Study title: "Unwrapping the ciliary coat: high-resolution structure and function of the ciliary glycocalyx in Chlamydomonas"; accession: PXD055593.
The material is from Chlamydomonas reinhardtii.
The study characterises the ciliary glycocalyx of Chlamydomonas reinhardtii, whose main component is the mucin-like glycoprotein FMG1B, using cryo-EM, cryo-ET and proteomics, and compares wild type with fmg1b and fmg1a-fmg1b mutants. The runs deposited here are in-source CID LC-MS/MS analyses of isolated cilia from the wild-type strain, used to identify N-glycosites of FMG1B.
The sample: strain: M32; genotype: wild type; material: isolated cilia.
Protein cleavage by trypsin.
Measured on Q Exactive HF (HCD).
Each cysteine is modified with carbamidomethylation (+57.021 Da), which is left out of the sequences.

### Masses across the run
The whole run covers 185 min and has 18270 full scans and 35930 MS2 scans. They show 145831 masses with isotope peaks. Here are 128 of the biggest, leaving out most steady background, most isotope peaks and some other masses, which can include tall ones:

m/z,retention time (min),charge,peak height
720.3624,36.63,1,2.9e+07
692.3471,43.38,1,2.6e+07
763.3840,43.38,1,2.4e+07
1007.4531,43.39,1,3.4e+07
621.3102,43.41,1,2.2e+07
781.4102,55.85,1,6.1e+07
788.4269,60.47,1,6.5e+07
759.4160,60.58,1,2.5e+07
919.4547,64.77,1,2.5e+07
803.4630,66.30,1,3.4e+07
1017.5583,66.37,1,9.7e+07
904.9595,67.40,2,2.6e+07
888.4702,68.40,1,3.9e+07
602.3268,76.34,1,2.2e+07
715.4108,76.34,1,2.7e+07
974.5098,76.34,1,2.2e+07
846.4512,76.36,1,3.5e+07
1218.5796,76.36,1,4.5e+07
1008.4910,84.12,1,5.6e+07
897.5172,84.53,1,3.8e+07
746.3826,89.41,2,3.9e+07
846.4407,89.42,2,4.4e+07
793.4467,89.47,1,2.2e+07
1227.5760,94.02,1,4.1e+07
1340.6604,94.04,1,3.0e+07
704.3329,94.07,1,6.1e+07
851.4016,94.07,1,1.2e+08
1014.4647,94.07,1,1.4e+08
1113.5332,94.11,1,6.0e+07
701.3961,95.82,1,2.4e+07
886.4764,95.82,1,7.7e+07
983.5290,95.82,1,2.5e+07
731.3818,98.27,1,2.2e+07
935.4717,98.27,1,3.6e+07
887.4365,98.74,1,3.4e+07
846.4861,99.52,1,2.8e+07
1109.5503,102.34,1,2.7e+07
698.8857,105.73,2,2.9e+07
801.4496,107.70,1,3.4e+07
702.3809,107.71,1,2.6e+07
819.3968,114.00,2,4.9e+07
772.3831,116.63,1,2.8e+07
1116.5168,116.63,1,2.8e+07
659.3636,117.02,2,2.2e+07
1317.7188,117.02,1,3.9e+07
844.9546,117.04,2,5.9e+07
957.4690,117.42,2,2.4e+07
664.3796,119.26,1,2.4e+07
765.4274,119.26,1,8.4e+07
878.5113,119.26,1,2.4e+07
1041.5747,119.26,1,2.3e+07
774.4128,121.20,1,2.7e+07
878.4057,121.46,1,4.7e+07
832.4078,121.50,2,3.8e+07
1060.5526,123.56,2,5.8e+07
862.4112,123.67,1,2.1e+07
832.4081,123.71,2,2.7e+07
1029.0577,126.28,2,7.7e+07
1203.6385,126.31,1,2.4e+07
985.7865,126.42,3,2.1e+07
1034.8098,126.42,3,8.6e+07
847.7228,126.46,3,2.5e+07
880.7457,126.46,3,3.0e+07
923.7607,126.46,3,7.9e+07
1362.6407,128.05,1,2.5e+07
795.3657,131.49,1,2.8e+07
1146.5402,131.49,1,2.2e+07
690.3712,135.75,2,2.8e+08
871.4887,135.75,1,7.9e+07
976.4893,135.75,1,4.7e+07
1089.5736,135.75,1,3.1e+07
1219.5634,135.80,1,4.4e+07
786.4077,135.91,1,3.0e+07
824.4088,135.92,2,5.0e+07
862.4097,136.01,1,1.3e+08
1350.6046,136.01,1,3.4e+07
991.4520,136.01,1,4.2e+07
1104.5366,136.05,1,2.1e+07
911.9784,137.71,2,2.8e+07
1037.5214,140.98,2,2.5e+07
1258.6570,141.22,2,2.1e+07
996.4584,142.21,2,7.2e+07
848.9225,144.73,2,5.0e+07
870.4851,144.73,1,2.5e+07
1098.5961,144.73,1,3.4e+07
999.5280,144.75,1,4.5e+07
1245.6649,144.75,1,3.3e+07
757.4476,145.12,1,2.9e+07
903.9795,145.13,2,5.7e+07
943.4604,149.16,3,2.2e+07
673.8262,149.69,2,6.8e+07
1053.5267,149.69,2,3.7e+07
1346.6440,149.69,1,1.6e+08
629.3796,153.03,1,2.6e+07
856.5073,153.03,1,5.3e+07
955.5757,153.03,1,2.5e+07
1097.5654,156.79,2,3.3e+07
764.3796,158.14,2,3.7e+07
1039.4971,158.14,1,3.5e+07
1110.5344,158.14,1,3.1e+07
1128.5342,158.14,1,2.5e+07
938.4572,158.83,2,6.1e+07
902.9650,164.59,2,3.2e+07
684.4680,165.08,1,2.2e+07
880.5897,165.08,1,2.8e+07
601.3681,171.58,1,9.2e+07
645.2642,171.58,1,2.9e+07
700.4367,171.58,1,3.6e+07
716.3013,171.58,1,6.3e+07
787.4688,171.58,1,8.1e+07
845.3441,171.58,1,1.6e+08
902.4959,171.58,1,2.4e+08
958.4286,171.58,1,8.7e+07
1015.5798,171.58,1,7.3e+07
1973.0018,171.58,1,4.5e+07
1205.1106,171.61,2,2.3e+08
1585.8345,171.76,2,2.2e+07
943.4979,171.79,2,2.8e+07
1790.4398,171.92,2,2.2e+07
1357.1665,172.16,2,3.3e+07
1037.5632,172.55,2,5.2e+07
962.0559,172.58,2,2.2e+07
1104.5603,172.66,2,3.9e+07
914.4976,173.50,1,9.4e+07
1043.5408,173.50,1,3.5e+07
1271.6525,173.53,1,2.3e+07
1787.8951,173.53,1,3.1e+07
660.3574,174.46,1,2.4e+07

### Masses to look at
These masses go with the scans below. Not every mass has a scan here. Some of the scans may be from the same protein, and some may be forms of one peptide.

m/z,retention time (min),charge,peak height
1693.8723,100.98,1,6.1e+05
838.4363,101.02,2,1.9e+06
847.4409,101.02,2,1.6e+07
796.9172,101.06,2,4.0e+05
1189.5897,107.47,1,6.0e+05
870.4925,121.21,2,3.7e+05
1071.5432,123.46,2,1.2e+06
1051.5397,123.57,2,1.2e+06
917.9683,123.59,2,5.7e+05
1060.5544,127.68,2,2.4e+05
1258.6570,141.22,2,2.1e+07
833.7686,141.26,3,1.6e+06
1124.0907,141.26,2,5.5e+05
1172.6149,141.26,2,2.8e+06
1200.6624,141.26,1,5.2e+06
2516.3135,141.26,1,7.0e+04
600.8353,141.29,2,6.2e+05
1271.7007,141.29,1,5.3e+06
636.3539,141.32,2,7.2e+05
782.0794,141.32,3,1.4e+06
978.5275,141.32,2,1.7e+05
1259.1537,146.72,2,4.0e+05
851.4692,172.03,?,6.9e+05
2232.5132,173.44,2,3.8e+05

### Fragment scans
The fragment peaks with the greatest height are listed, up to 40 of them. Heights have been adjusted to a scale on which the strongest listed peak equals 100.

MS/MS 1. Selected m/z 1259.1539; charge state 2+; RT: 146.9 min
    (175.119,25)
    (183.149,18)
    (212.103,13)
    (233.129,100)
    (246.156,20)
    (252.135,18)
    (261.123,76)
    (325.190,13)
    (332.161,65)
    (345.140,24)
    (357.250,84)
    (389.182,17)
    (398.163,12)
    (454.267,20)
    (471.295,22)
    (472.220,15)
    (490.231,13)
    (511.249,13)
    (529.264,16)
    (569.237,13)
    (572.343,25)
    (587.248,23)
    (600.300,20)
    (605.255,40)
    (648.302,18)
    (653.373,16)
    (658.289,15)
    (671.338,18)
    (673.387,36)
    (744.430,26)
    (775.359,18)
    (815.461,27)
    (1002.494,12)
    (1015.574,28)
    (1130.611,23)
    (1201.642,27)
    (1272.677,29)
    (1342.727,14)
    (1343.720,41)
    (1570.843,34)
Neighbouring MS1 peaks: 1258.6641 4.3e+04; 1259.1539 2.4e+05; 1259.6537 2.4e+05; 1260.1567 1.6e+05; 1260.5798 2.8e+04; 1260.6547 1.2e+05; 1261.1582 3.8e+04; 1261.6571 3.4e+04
Possible sequences:
1) ATPYAGTDAVNIAAAN[Deamidated]SLAATTNPLK (90%)
From: Uncharacterized protein (CHLRE_09g392867v5, A0A2K3DCH9)
Peak assignments:
mz,ion
212.103,int(NP)
233.129,int(PY-CO)
252.135,b3-H2O
261.123,int(PY)
325.190,int(NPL)
332.161,int(PYA)
345.140,int(AGTD)
357.250,y3
389.182,int(PYAG)
454.267,y4-NH3
471.295,y4
490.231,int(PYAGT)
572.343,y5
605.255,int(PYAGTD)
673.387,y6
744.430,y7
815.461,y8
1015.574,y10
1130.611,y11
1201.642,y12
1272.677,y13
1343.720,y14
1570.843,y16

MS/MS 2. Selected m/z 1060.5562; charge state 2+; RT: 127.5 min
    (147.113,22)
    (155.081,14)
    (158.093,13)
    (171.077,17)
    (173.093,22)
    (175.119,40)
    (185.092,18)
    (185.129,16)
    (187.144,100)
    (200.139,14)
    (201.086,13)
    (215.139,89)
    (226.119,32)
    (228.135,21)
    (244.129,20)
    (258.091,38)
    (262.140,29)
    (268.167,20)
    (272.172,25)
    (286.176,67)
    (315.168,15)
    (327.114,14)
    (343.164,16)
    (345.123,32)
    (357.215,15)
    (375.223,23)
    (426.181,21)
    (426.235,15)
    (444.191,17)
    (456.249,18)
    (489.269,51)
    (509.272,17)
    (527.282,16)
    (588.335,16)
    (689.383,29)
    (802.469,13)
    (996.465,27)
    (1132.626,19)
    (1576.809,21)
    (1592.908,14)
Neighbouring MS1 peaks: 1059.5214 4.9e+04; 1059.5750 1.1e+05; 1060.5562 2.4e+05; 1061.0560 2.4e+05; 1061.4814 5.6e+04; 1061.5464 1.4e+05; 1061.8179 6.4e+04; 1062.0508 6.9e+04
Possible sequences:
1) TLAATSPCSVAGTTLTVNLDK (99%)
From: Uncharacterized protein (CHLRE_09g392867v5, A0A2K3DCH9)
Peak assignments:
mz,ion
147.113,y1
155.081,int(AT-H2O)
173.093,int(AT)
185.092,int(SP)
185.129,int(LA)
187.144,a2
200.139,int(NL-CO)
215.139,b2
228.135,int(NL)
244.129,y2-H2O
258.091,int(PC)
262.140,y2
268.167,b3-H2O
286.176,b3
315.168,int(TVN)
327.114,int(SPC-H2O)
343.164,int(NLD)
345.123,int(SPC)
357.215,b4
375.223,y3
444.191,int(PCSV)
489.269,y4
527.282,b6-H2O
588.335,y5
689.383,y6
802.469,y7
1132.626,y11

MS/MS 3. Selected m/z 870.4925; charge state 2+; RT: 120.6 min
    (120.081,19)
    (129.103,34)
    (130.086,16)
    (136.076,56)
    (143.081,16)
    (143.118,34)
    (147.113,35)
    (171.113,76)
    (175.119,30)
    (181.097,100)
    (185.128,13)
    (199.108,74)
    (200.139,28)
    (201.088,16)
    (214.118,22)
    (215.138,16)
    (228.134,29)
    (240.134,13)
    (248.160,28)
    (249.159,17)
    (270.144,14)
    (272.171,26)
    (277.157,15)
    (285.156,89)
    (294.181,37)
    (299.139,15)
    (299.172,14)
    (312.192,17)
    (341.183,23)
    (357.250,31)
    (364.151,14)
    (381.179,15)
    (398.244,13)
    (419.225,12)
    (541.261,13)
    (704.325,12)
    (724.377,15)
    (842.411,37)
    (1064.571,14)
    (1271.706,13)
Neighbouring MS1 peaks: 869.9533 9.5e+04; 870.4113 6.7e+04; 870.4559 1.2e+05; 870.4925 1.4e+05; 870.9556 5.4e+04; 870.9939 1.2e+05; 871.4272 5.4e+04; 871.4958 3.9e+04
Possible sequences:
1) AVNIAAANSLAATTNPLK (55%)
2) something unlisted (45%)
From: Uncharacterized protein (CHLRE_09g392867v5, A0A2K3DCH9), if the peptide is right
Peak assignments:
mz,ion
129.103,y1-H2O
130.086,y1-NH3
143.118,a2
147.113,y1
171.113,b2
214.118,int(AAA)
285.156,b3
299.172,int(NIA)
357.250,y3
398.244,b4
1271.706,y13

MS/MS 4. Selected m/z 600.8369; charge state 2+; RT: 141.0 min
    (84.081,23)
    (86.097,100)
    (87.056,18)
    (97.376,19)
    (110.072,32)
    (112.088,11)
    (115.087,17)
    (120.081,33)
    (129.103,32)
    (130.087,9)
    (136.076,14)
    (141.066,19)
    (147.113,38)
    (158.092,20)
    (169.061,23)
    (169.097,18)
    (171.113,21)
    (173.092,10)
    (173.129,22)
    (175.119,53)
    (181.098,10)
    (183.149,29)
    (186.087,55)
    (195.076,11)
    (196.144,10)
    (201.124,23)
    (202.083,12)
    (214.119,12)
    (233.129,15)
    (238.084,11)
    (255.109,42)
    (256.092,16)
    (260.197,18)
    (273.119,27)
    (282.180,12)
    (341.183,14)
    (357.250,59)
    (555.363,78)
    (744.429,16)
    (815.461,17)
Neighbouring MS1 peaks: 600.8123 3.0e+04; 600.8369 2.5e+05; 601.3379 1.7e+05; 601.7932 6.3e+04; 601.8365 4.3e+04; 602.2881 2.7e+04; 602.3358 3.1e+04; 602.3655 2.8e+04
Compared with scan 1, the neutral mass is about 1316.63 Da lighter. Shared peaks include scan 1's y3, y7 and y8.
Possible sequences:
1) ANSLAATTNPLK (99%)
From: Uncharacterized protein (CHLRE_09g392867v5, A0A2K3DCH9)
Peak assignments:
mz,ion
84.081,K-NH3 immonium
86.097,L/I immonium
87.056,N immonium
129.103,y1-H2O
130.087,y1-NH3
147.113,y1
158.092,a2
169.061,b2-NH3
173.092,int(AT)
173.129,int(SL-CO)
186.087,b2
201.124,int(SL)
202.083,int(NS)
255.109,b3-H2O
256.092,b3-NH3
260.197,y2
273.119,b3
357.250,y3
744.429,y7
815.461,y8

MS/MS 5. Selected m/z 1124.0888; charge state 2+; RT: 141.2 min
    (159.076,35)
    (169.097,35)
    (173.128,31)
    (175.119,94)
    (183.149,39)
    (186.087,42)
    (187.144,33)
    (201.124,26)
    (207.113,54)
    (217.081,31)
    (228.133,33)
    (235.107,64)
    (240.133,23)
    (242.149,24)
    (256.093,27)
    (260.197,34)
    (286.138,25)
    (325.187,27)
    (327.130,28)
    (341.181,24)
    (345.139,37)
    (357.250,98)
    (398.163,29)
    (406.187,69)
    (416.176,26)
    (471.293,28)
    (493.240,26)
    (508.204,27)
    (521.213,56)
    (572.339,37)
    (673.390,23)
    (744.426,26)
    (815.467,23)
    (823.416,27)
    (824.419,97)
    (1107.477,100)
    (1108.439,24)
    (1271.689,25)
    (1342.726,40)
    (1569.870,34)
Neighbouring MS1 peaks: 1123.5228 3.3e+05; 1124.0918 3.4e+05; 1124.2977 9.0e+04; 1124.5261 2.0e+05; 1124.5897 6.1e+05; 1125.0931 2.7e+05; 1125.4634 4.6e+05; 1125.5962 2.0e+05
Relative to scan 4, the neutral mass is about 1046.50 Da heavier. Recurring here: that scan's y2, y3, y7 and y8.
Possible sequences:
1) YAGTDAVNIAAANSLAATTNPLK (99%)
From: Uncharacterized protein (CHLRE_09g392867v5, A0A2K3DCH9)
Peak assignments:
mz,ion
207.113,a2
235.107,b2
260.197,y2
286.138,int(DAV)
325.187,int(NPL)
345.139,int(AGTD)
357.250,y3
471.293,y4
508.204,b5
572.339,y5
673.390,y6
744.426,y7
815.467,y8
1271.689,y13
1342.726,y14
1569.870,y16

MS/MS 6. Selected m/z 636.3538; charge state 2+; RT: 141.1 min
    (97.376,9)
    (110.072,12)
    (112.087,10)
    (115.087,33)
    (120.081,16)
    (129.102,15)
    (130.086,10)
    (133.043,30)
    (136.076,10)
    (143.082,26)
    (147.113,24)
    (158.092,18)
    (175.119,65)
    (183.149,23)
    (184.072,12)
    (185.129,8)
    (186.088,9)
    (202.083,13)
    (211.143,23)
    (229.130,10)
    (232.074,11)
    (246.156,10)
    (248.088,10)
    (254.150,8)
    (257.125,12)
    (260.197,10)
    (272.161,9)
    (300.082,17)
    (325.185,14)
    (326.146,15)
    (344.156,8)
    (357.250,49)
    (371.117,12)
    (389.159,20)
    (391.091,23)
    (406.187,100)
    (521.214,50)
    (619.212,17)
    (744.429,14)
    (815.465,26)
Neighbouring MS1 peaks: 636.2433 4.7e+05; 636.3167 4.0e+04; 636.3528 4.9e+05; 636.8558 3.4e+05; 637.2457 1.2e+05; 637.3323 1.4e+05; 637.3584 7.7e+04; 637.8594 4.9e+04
Against scan 4, this peptide measures about 71.03 Da heavier. Shared peaks include scan 4's y1, y2, y3, y7 and y8. Shifted by that mass: that scan's b2 to 257.125 (b3 here), b3 to 344.156 (b4 here).
Possible sequences:
1) AANSLAATTNPLK (99%)
From: Uncharacterized protein (CHLRE_09g392867v5, A0A2K3DCH9)
Peak assignments:
mz,ion
115.087,a2
129.102,y1-H2O
130.086,y1-NH3
143.082,b2
147.113,y1
229.130,a3
254.150,int(SLA-H2O)
257.125,b3
260.197,y2
272.161,int(SLA)
325.185,int(NPL)
326.146,b4-H2O
344.156,b4
357.250,y3
744.429,y7
815.465,y8

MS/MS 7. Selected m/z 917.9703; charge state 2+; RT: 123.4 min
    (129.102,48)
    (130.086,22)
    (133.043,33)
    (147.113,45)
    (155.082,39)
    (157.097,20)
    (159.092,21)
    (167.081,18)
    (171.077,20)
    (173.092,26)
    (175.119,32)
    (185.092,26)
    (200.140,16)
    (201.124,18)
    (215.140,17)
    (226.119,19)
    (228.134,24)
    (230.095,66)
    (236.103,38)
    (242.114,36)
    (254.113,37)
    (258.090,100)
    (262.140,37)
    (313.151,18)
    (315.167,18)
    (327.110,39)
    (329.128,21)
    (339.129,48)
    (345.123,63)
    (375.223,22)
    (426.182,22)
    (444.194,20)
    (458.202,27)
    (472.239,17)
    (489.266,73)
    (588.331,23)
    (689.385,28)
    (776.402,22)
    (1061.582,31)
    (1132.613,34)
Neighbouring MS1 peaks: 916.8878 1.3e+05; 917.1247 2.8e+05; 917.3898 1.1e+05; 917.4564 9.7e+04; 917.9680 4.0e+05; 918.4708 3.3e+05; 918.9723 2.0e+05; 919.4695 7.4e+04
Against scan 2, the neutral mass is about 285.17 Da lighter. Shared peaks include scan 2's y1, y2, y3, y4, y5, y6 and y11.
Possible sequences:
1) ATSPCSVAGTTLTVNLDK (99%)
From: Uncharacterized protein (CHLRE_09g392867v5, A0A2K3DCH9)
Peak assignments:
mz,ion
129.102,y1-H2O
130.086,y1-NH3
133.043,C(cam) immonium
147.113,y1
155.082,b2-H2O
173.092,b2
228.134,int(VAG)
242.114,b3-H2O
262.140,y2
315.167,int(TVN)
327.110,int(SPC-H2O)
345.123,int(SPC)
375.223,y3
444.194,int(PCSV)
472.239,y4-NH3
489.266,y4
588.331,y5
689.385,y6
1061.582,y10
1132.613,y11

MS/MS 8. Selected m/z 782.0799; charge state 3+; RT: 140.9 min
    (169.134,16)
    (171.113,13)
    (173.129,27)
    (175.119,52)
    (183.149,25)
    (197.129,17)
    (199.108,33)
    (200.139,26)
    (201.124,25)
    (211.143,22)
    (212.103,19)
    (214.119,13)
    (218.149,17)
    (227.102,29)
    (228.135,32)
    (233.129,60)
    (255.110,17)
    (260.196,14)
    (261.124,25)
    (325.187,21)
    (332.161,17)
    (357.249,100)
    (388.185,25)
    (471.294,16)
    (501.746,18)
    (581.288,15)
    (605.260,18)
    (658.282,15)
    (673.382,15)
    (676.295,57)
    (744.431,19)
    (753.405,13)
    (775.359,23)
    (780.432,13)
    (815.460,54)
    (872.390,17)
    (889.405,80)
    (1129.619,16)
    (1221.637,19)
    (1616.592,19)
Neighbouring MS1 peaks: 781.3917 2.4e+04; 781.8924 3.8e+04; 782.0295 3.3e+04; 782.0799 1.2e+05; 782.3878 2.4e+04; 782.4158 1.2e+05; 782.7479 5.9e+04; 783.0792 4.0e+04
Relative to scan 5, the neutral mass is about 97.05 Da heavier. Shared peaks include that scan's y2, y3, y4, y6, y7 and y8. Moved by the same mass: scan 5's b2 to 332.161 (b3 here), b5 to 605.260 (b6 here).
Possible sequences:
1) PYAGTDAVNIAAANSLAATTNPLK (99%)
From: Uncharacterized protein (CHLRE_09g392867v5, A0A2K3DCH9)
Peak assignments:
mz,ion
171.113,int(AV)
173.129,int(SL-CO)
183.149,int(PL-CO)
200.139,int(NI-CO)
201.124,int(SL)
211.143,int(PL)
212.103,int(NP)
214.119,int(VN)
228.135,int(NI)
233.129,a2
260.196,y2
261.124,b2
325.187,int(NPL)
332.161,b3
357.249,y3
388.185,int(ATTN)
471.294,y4
605.260,b6
658.282,b7-H2O
673.382,y6
676.295,b7
744.431,y7
775.359,b8
815.460,y8
872.390,b9-NH3
889.405,b9
1129.619,y11

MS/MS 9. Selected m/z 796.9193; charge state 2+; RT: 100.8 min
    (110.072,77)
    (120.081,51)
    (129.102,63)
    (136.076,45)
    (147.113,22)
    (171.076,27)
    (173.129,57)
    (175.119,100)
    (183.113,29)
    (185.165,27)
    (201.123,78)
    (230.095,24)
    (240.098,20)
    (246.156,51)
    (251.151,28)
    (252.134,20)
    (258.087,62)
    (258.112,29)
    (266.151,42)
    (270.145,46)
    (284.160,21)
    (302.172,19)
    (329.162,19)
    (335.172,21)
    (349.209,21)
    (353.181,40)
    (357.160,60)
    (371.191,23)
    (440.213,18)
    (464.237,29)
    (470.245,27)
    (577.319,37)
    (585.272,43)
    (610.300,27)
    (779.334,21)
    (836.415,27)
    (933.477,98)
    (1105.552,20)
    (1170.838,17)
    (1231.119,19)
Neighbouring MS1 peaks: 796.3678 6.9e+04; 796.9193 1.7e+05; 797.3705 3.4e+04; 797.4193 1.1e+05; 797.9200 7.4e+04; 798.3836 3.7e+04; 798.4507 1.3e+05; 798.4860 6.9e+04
Possible sequences:
1) ISSTVTAPCVLDTTK (99%)
From: Uncharacterized protein (CHLRE_09g392867v5, A0A2K3DCH9)
Peak assignments:
mz,ion
129.102,y1-H2O
147.113,y1
173.129,a2
183.113,b2-H2O
201.123,b2
270.145,b3-H2O
284.160,int(TVT-H2O)
302.172,int(TVT)
349.209,y3
357.160,int(PCV)
371.191,b4-H2O
464.237,y4
470.245,int(PCVL)
577.319,y5
585.272,int(PCVLD)
836.415,y7
933.477,y8
1105.552,y10

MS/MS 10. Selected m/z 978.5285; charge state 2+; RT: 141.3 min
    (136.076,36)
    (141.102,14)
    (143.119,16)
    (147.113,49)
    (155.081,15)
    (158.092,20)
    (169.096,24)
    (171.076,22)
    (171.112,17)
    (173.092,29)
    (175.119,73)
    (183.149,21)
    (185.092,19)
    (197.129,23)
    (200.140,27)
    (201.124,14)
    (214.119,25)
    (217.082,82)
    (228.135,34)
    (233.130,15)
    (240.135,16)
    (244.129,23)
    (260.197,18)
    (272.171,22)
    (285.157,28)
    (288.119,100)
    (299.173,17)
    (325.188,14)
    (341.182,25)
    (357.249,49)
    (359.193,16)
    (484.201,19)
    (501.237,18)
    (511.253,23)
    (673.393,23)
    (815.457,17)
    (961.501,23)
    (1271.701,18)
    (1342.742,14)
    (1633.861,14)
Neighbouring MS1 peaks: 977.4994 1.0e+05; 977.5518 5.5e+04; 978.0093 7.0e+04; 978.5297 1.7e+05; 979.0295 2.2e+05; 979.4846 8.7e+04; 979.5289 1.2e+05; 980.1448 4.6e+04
Relative to scan 5, the neutral mass is about 291.12 Da lighter. Shared peaks include that scan's y2, y3, y6, y8, y13 and y14. Shifted by that mass: that scan's b5 to 217.082 (b2 here).
Possible sequences:
1) TDAVNIAAANSLAATTNPLK (99%)
From: Uncharacterized protein (CHLRE_09g392867v5, A0A2K3DCH9)
Peak assignments:
mz,ion
147.113,y1
214.119,int(AAA)
217.082,b2
244.129,int(AAT)
260.197,y2
285.157,int(AVN)
288.119,b3
299.173,int(NIA)
325.188,int(NPL)
357.249,y3
484.201,b5-NH3
501.237,b5
673.393,y6
815.457,y8
1271.701,y13
1342.742,y14

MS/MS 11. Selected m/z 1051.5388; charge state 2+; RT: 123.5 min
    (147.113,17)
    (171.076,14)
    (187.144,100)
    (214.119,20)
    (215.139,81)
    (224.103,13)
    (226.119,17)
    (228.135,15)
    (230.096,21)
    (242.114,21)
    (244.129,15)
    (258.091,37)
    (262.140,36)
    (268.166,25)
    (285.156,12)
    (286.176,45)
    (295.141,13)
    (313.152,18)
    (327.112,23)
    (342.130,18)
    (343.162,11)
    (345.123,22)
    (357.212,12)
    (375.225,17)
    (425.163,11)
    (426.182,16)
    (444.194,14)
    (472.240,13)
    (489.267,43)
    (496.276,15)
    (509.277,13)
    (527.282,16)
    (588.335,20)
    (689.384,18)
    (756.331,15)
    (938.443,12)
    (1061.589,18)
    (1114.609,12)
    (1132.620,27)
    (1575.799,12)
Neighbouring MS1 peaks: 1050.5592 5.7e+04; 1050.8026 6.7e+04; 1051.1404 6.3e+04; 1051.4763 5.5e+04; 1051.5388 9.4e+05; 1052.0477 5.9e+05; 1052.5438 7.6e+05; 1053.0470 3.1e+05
Against scan 2, the neutral mass is about 18.03 Da lighter. The peaks in common include that scan's b4, y1, y2, y3, y4, y5, y6 and y11.
Possible sequences:
1) TLAATS[Dehydrated]PCSVAGTTLTVNLDK (55%)
2) TLAAT[Dehydrated]SPCSVAGTTLTVNLDK (35%)
The doubt is over which residue is modified.
From: Uncharacterized protein (CHLRE_09g392867v5, A0A2K3DCH9)
Peak assignments for the first candidate:
mz,ion
147.113,y1
171.076,int(TS[Dehydrated])
187.144,a2
214.119,int(VN)
215.139,b2
224.103,int(ATS[Dehydrated]-H2O)
228.135,int(NL)
230.096,int(PC-CO)
242.114,int(ATS[Dehydrated])
244.129,y2-H2O
258.091,int(PC)
262.140,y2
268.166,b3-H2O
286.176,b3
313.152,int(AATS[Dehydrated])
327.112,int(S[Dehydrated]PC)
343.162,int(NLD)
345.123,int(PCS)
357.212,b4
375.225,y3
444.194,int(PCSV)
472.240,y4-NH3
489.267,y4
509.277,b6-H2O
527.282,b6
588.335,y5
689.384,y6
1061.589,y10
1114.609,y11-H2O
1132.620,y11
1575.799,y15

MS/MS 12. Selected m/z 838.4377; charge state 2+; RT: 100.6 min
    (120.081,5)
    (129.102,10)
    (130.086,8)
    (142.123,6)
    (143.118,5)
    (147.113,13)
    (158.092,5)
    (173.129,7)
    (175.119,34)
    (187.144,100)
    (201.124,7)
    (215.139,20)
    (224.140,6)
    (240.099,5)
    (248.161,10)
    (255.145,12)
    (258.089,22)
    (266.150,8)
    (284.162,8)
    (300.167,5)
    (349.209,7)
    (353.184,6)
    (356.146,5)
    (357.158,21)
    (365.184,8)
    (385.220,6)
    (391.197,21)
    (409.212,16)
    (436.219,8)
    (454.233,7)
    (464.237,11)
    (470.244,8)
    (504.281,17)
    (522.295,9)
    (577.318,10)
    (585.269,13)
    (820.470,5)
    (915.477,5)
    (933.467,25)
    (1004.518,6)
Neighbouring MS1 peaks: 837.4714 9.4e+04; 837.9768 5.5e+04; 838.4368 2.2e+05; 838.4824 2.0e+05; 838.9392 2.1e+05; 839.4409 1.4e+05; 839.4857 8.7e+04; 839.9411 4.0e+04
Against scan 9, this peptide measures about 83.04 Da heavier. Recurring here: scan 9's y1, y3, y4, y5 and y8. Moved by the same mass: that scan's b2 to 284.162 (b3 here).
Possible sequences:
1) TIS[Dehydrated]STVTAPCVLDTTK (80%)
2) TISS[Dehydrated]TVTAPCVLDTTK (5%)
The doubt is over which residue is modified.
From: Uncharacterized protein (CHLRE_09g392867v5, A0A2K3DCH9)
Peak assignments for the first candidate:
mz,ion
129.102,y1-H2O
130.086,y1-NH3
147.113,y1
173.129,int(TV-CO)
187.144,a2
201.124,int(TV)
215.139,b2
248.161,y2
258.089,int(PC)
266.150,b3-H2O
284.162,b3
349.209,y3
353.184,b4-H2O
357.158,int(PCV)
454.233,b5-H2O
464.237,y4
470.244,int(PCVL)
577.318,y5
585.269,int(PCVLD)
933.467,y8
1004.518,y9

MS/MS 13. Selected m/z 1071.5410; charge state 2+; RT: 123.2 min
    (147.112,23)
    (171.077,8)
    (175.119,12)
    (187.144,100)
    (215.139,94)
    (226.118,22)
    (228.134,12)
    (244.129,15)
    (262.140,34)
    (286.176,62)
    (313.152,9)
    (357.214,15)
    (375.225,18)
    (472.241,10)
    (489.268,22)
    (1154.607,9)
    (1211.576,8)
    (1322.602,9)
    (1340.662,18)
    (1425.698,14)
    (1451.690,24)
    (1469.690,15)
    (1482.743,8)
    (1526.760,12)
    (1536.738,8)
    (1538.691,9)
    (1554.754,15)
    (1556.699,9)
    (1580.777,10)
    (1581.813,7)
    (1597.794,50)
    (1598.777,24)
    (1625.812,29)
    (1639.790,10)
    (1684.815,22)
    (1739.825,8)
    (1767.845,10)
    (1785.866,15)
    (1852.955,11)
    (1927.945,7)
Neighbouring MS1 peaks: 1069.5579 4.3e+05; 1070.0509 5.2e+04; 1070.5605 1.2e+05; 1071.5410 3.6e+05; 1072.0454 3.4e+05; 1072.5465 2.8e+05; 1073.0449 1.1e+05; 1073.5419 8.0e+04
Possible sequences: unknown

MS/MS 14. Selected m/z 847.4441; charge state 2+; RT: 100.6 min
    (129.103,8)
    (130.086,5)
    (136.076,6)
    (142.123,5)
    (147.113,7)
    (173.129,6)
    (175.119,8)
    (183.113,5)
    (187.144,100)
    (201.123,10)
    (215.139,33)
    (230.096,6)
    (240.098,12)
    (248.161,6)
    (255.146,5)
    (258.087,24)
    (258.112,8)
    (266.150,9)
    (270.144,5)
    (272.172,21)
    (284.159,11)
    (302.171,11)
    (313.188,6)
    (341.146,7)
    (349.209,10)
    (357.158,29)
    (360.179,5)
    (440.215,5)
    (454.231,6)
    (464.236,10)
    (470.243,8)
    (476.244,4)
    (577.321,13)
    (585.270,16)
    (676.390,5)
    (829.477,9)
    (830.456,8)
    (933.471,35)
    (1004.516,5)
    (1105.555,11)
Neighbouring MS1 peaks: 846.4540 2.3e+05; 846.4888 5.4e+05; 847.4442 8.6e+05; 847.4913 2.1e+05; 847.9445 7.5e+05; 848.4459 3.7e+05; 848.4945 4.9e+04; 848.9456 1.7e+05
Against scan 9, the neutral mass is about 101.05 Da heavier. Recurring here: that scan's y1, y3, y4, y5, y8 and y10. Moved by the same mass: scan 9's b2 to 302.171 (b3 here).
Possible sequences:
1) TISSTVTAPCVLDTTK (99%)
From: Uncharacterized protein (CHLRE_09g392867v5, A0A2K3DCH9)
Peak assignments:
mz,ion
129.103,y1-H2O
130.086,y1-NH3
147.113,y1
173.129,int(IS-CO)
183.113,int(IS-H2O)
187.144,a2
201.123,int(IS)
215.139,b2
248.161,y2
270.144,int(TAP)
284.159,b3-H2O
302.171,b3
349.209,y3
357.158,int(PCV)
464.236,y4
470.243,int(PCVL)
577.321,y5
585.270,int(PCVLD)
676.390,y6
933.471,y8
1004.516,y9
1105.555,y10

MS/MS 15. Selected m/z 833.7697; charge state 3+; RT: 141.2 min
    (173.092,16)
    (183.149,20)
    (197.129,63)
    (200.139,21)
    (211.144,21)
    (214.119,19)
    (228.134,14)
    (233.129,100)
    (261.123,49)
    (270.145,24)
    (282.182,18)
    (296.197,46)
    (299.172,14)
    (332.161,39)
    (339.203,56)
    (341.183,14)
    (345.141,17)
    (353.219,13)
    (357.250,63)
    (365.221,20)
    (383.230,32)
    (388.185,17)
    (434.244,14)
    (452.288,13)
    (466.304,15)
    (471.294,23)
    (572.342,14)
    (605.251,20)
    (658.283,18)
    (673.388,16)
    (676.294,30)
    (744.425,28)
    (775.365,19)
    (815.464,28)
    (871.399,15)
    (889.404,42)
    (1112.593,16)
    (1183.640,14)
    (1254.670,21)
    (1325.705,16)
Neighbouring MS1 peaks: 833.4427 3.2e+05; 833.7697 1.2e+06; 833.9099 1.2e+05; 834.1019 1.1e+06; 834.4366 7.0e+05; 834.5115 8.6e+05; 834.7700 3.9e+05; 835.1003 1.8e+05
Possible sequences:
1) ATPYAGTDAVNIAAAN[Ammonia-loss]SLAATTNPLK (35%)
2) something unlisted (65%)
From: Uncharacterized protein (CHLRE_09g392867v5, A0A2K3DCH9), if the peptide is right
Peak assignments:
mz,ion
173.092,b2
214.119,int(AAA)
270.145,b3
299.172,int(NIA)
332.161,int(PYA)
345.141,int(AGTD)
357.250,y3
388.185,int(ATTN)
471.294,y4
572.342,y5
673.388,y6
744.425,y7
815.464,y8
1112.593,y11
1183.640,y12
1254.670,y13
1325.705,y14

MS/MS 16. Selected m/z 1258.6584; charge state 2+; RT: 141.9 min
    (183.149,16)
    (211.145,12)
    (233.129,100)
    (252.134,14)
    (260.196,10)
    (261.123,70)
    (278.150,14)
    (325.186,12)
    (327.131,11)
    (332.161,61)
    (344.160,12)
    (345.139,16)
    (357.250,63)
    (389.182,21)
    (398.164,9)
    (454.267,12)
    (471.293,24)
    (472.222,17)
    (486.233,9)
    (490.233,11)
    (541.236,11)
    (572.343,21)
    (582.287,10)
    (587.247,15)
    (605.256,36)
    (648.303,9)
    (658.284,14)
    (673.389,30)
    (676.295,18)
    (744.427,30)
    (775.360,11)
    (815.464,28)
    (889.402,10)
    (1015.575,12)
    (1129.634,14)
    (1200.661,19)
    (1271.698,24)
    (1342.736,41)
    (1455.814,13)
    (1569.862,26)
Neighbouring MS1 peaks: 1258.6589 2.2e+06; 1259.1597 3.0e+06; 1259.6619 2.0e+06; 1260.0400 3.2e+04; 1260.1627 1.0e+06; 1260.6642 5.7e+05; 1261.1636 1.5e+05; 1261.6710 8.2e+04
Relative to scan 1, this peptide measures about 0.99 Da lighter. The peaks in common include scan 1's y3, y4, y5, y6, y7, y8 and y10. Moved by the same mass: scan 1's y11 to 1129.634, y12 to 1200.661, y13 to 1271.698, y14 to 1342.736, y16 to 1569.862.
Possible sequences:
1) ATPYAGTDAVNIAAANSLAATTNPLK (98%)
From: Uncharacterized protein (CHLRE_09g392867v5, A0A2K3DCH9)
Peak assignments:
mz,ion
183.149,int(PL-CO)
211.145,int(PL)
233.129,int(PY-CO)
252.134,b3-H2O
260.196,y2
261.123,int(PY)
325.186,int(NPL)
332.161,int(PYA)
344.160,int(AANS)
345.139,int(AGTD)
357.250,y3
389.182,int(PYAG)
454.267,y4-NH3
471.293,y4
486.233,b5-H2O
490.233,int(PYAGT)
572.343,y5
605.256,int(PYAGTD)
673.389,y6
744.427,y7
815.464,y8
1015.575,y10
1129.634,y11
1200.661,y12
1271.698,y13
1342.736,y14
1455.814,y15
1569.862,y16

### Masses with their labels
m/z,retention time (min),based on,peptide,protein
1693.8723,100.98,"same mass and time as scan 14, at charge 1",TISSTVTAPCVLDTTK,Uncharacterized protein (A0A2K3DCH9)
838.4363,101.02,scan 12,TIS[Dehydrated]STVTAPCVLDTTK (site uncertain),Uncharacterized protein (A0A2K3DCH9)
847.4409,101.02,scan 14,TISSTVTAPCVLDTTK,Uncharacterized protein (A0A2K3DCH9)
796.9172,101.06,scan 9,ISSTVTAPCVLDTTK,Uncharacterized protein (A0A2K3DCH9)
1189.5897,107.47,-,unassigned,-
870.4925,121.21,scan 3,AVNIAAANSLAATTNPLK (uncertain),"Uncharacterized protein (A0A2K3DCH9), if the peptide is right"
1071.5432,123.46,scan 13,unassigned,-
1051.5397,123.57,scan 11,TLAATS[Dehydrated]PCSVAGTTLTVNLDK (site uncertain),Uncharacterized protein (A0A2K3DCH9)
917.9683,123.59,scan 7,ATSPCSVAGTTLTVNLDK,Uncharacterized protein (A0A2K3DCH9)
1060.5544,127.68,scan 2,TLAATSPCSVAGTTLTVNLDK,Uncharacterized protein (A0A2K3DCH9)
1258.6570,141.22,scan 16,ATPYAGTDAVNIAAANSLAATTNPLK,Uncharacterized protein (A0A2K3DCH9)
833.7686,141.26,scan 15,ATPYAGTDAVNIAAAN[Ammonia-loss]SLAATTNPLK (only a guess),"Uncharacterized protein (A0A2K3DCH9), if the peptide is right"
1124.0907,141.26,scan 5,YAGTDAVNIAAANSLAATTNPLK,Uncharacterized protein (A0A2K3DCH9)
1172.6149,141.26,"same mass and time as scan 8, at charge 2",PYAGTDAVNIAAANSLAATTNPLK,Uncharacterized protein (A0A2K3DCH9)
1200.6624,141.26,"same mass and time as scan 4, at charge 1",ANSLAATTNPLK,Uncharacterized protein (A0A2K3DCH9)
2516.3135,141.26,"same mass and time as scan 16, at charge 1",ATPYAGTDAVNIAAANSLAATTNPLK,Uncharacterized protein (A0A2K3DCH9)
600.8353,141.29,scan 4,ANSLAATTNPLK,Uncharacterized protein (A0A2K3DCH9)
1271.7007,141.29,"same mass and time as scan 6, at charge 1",AANSLAATTNPLK,Uncharacterized protein (A0A2K3DCH9)
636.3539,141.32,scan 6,AANSLAATTNPLK,Uncharacterized protein (A0A2K3DCH9)
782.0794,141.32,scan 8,PYAGTDAVNIAAANSLAATTNPLK,Uncharacterized protein (A0A2K3DCH9)
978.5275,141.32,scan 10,TDAVNIAAANSLAATTNPLK,Uncharacterized protein (A0A2K3DCH9)
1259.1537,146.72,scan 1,ATPYAGTDAVNIAAAN[Deamidated]SLAATTNPLK,Uncharacterized protein (A0A2K3DCH9)
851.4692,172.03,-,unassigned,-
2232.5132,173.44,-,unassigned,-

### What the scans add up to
- Scans 1, 2, 4, 5, 6, 7, 8, 9, 10, 11, 12, 14 and 16: 10 peptides of Uncharacterized protein (CHLRE_09g392867v5, A0A2K3DCH9). These scans cover residues 3034-3080 and 3141-3156 of its 4389 residues. Scans 3 and 15 may belong here too.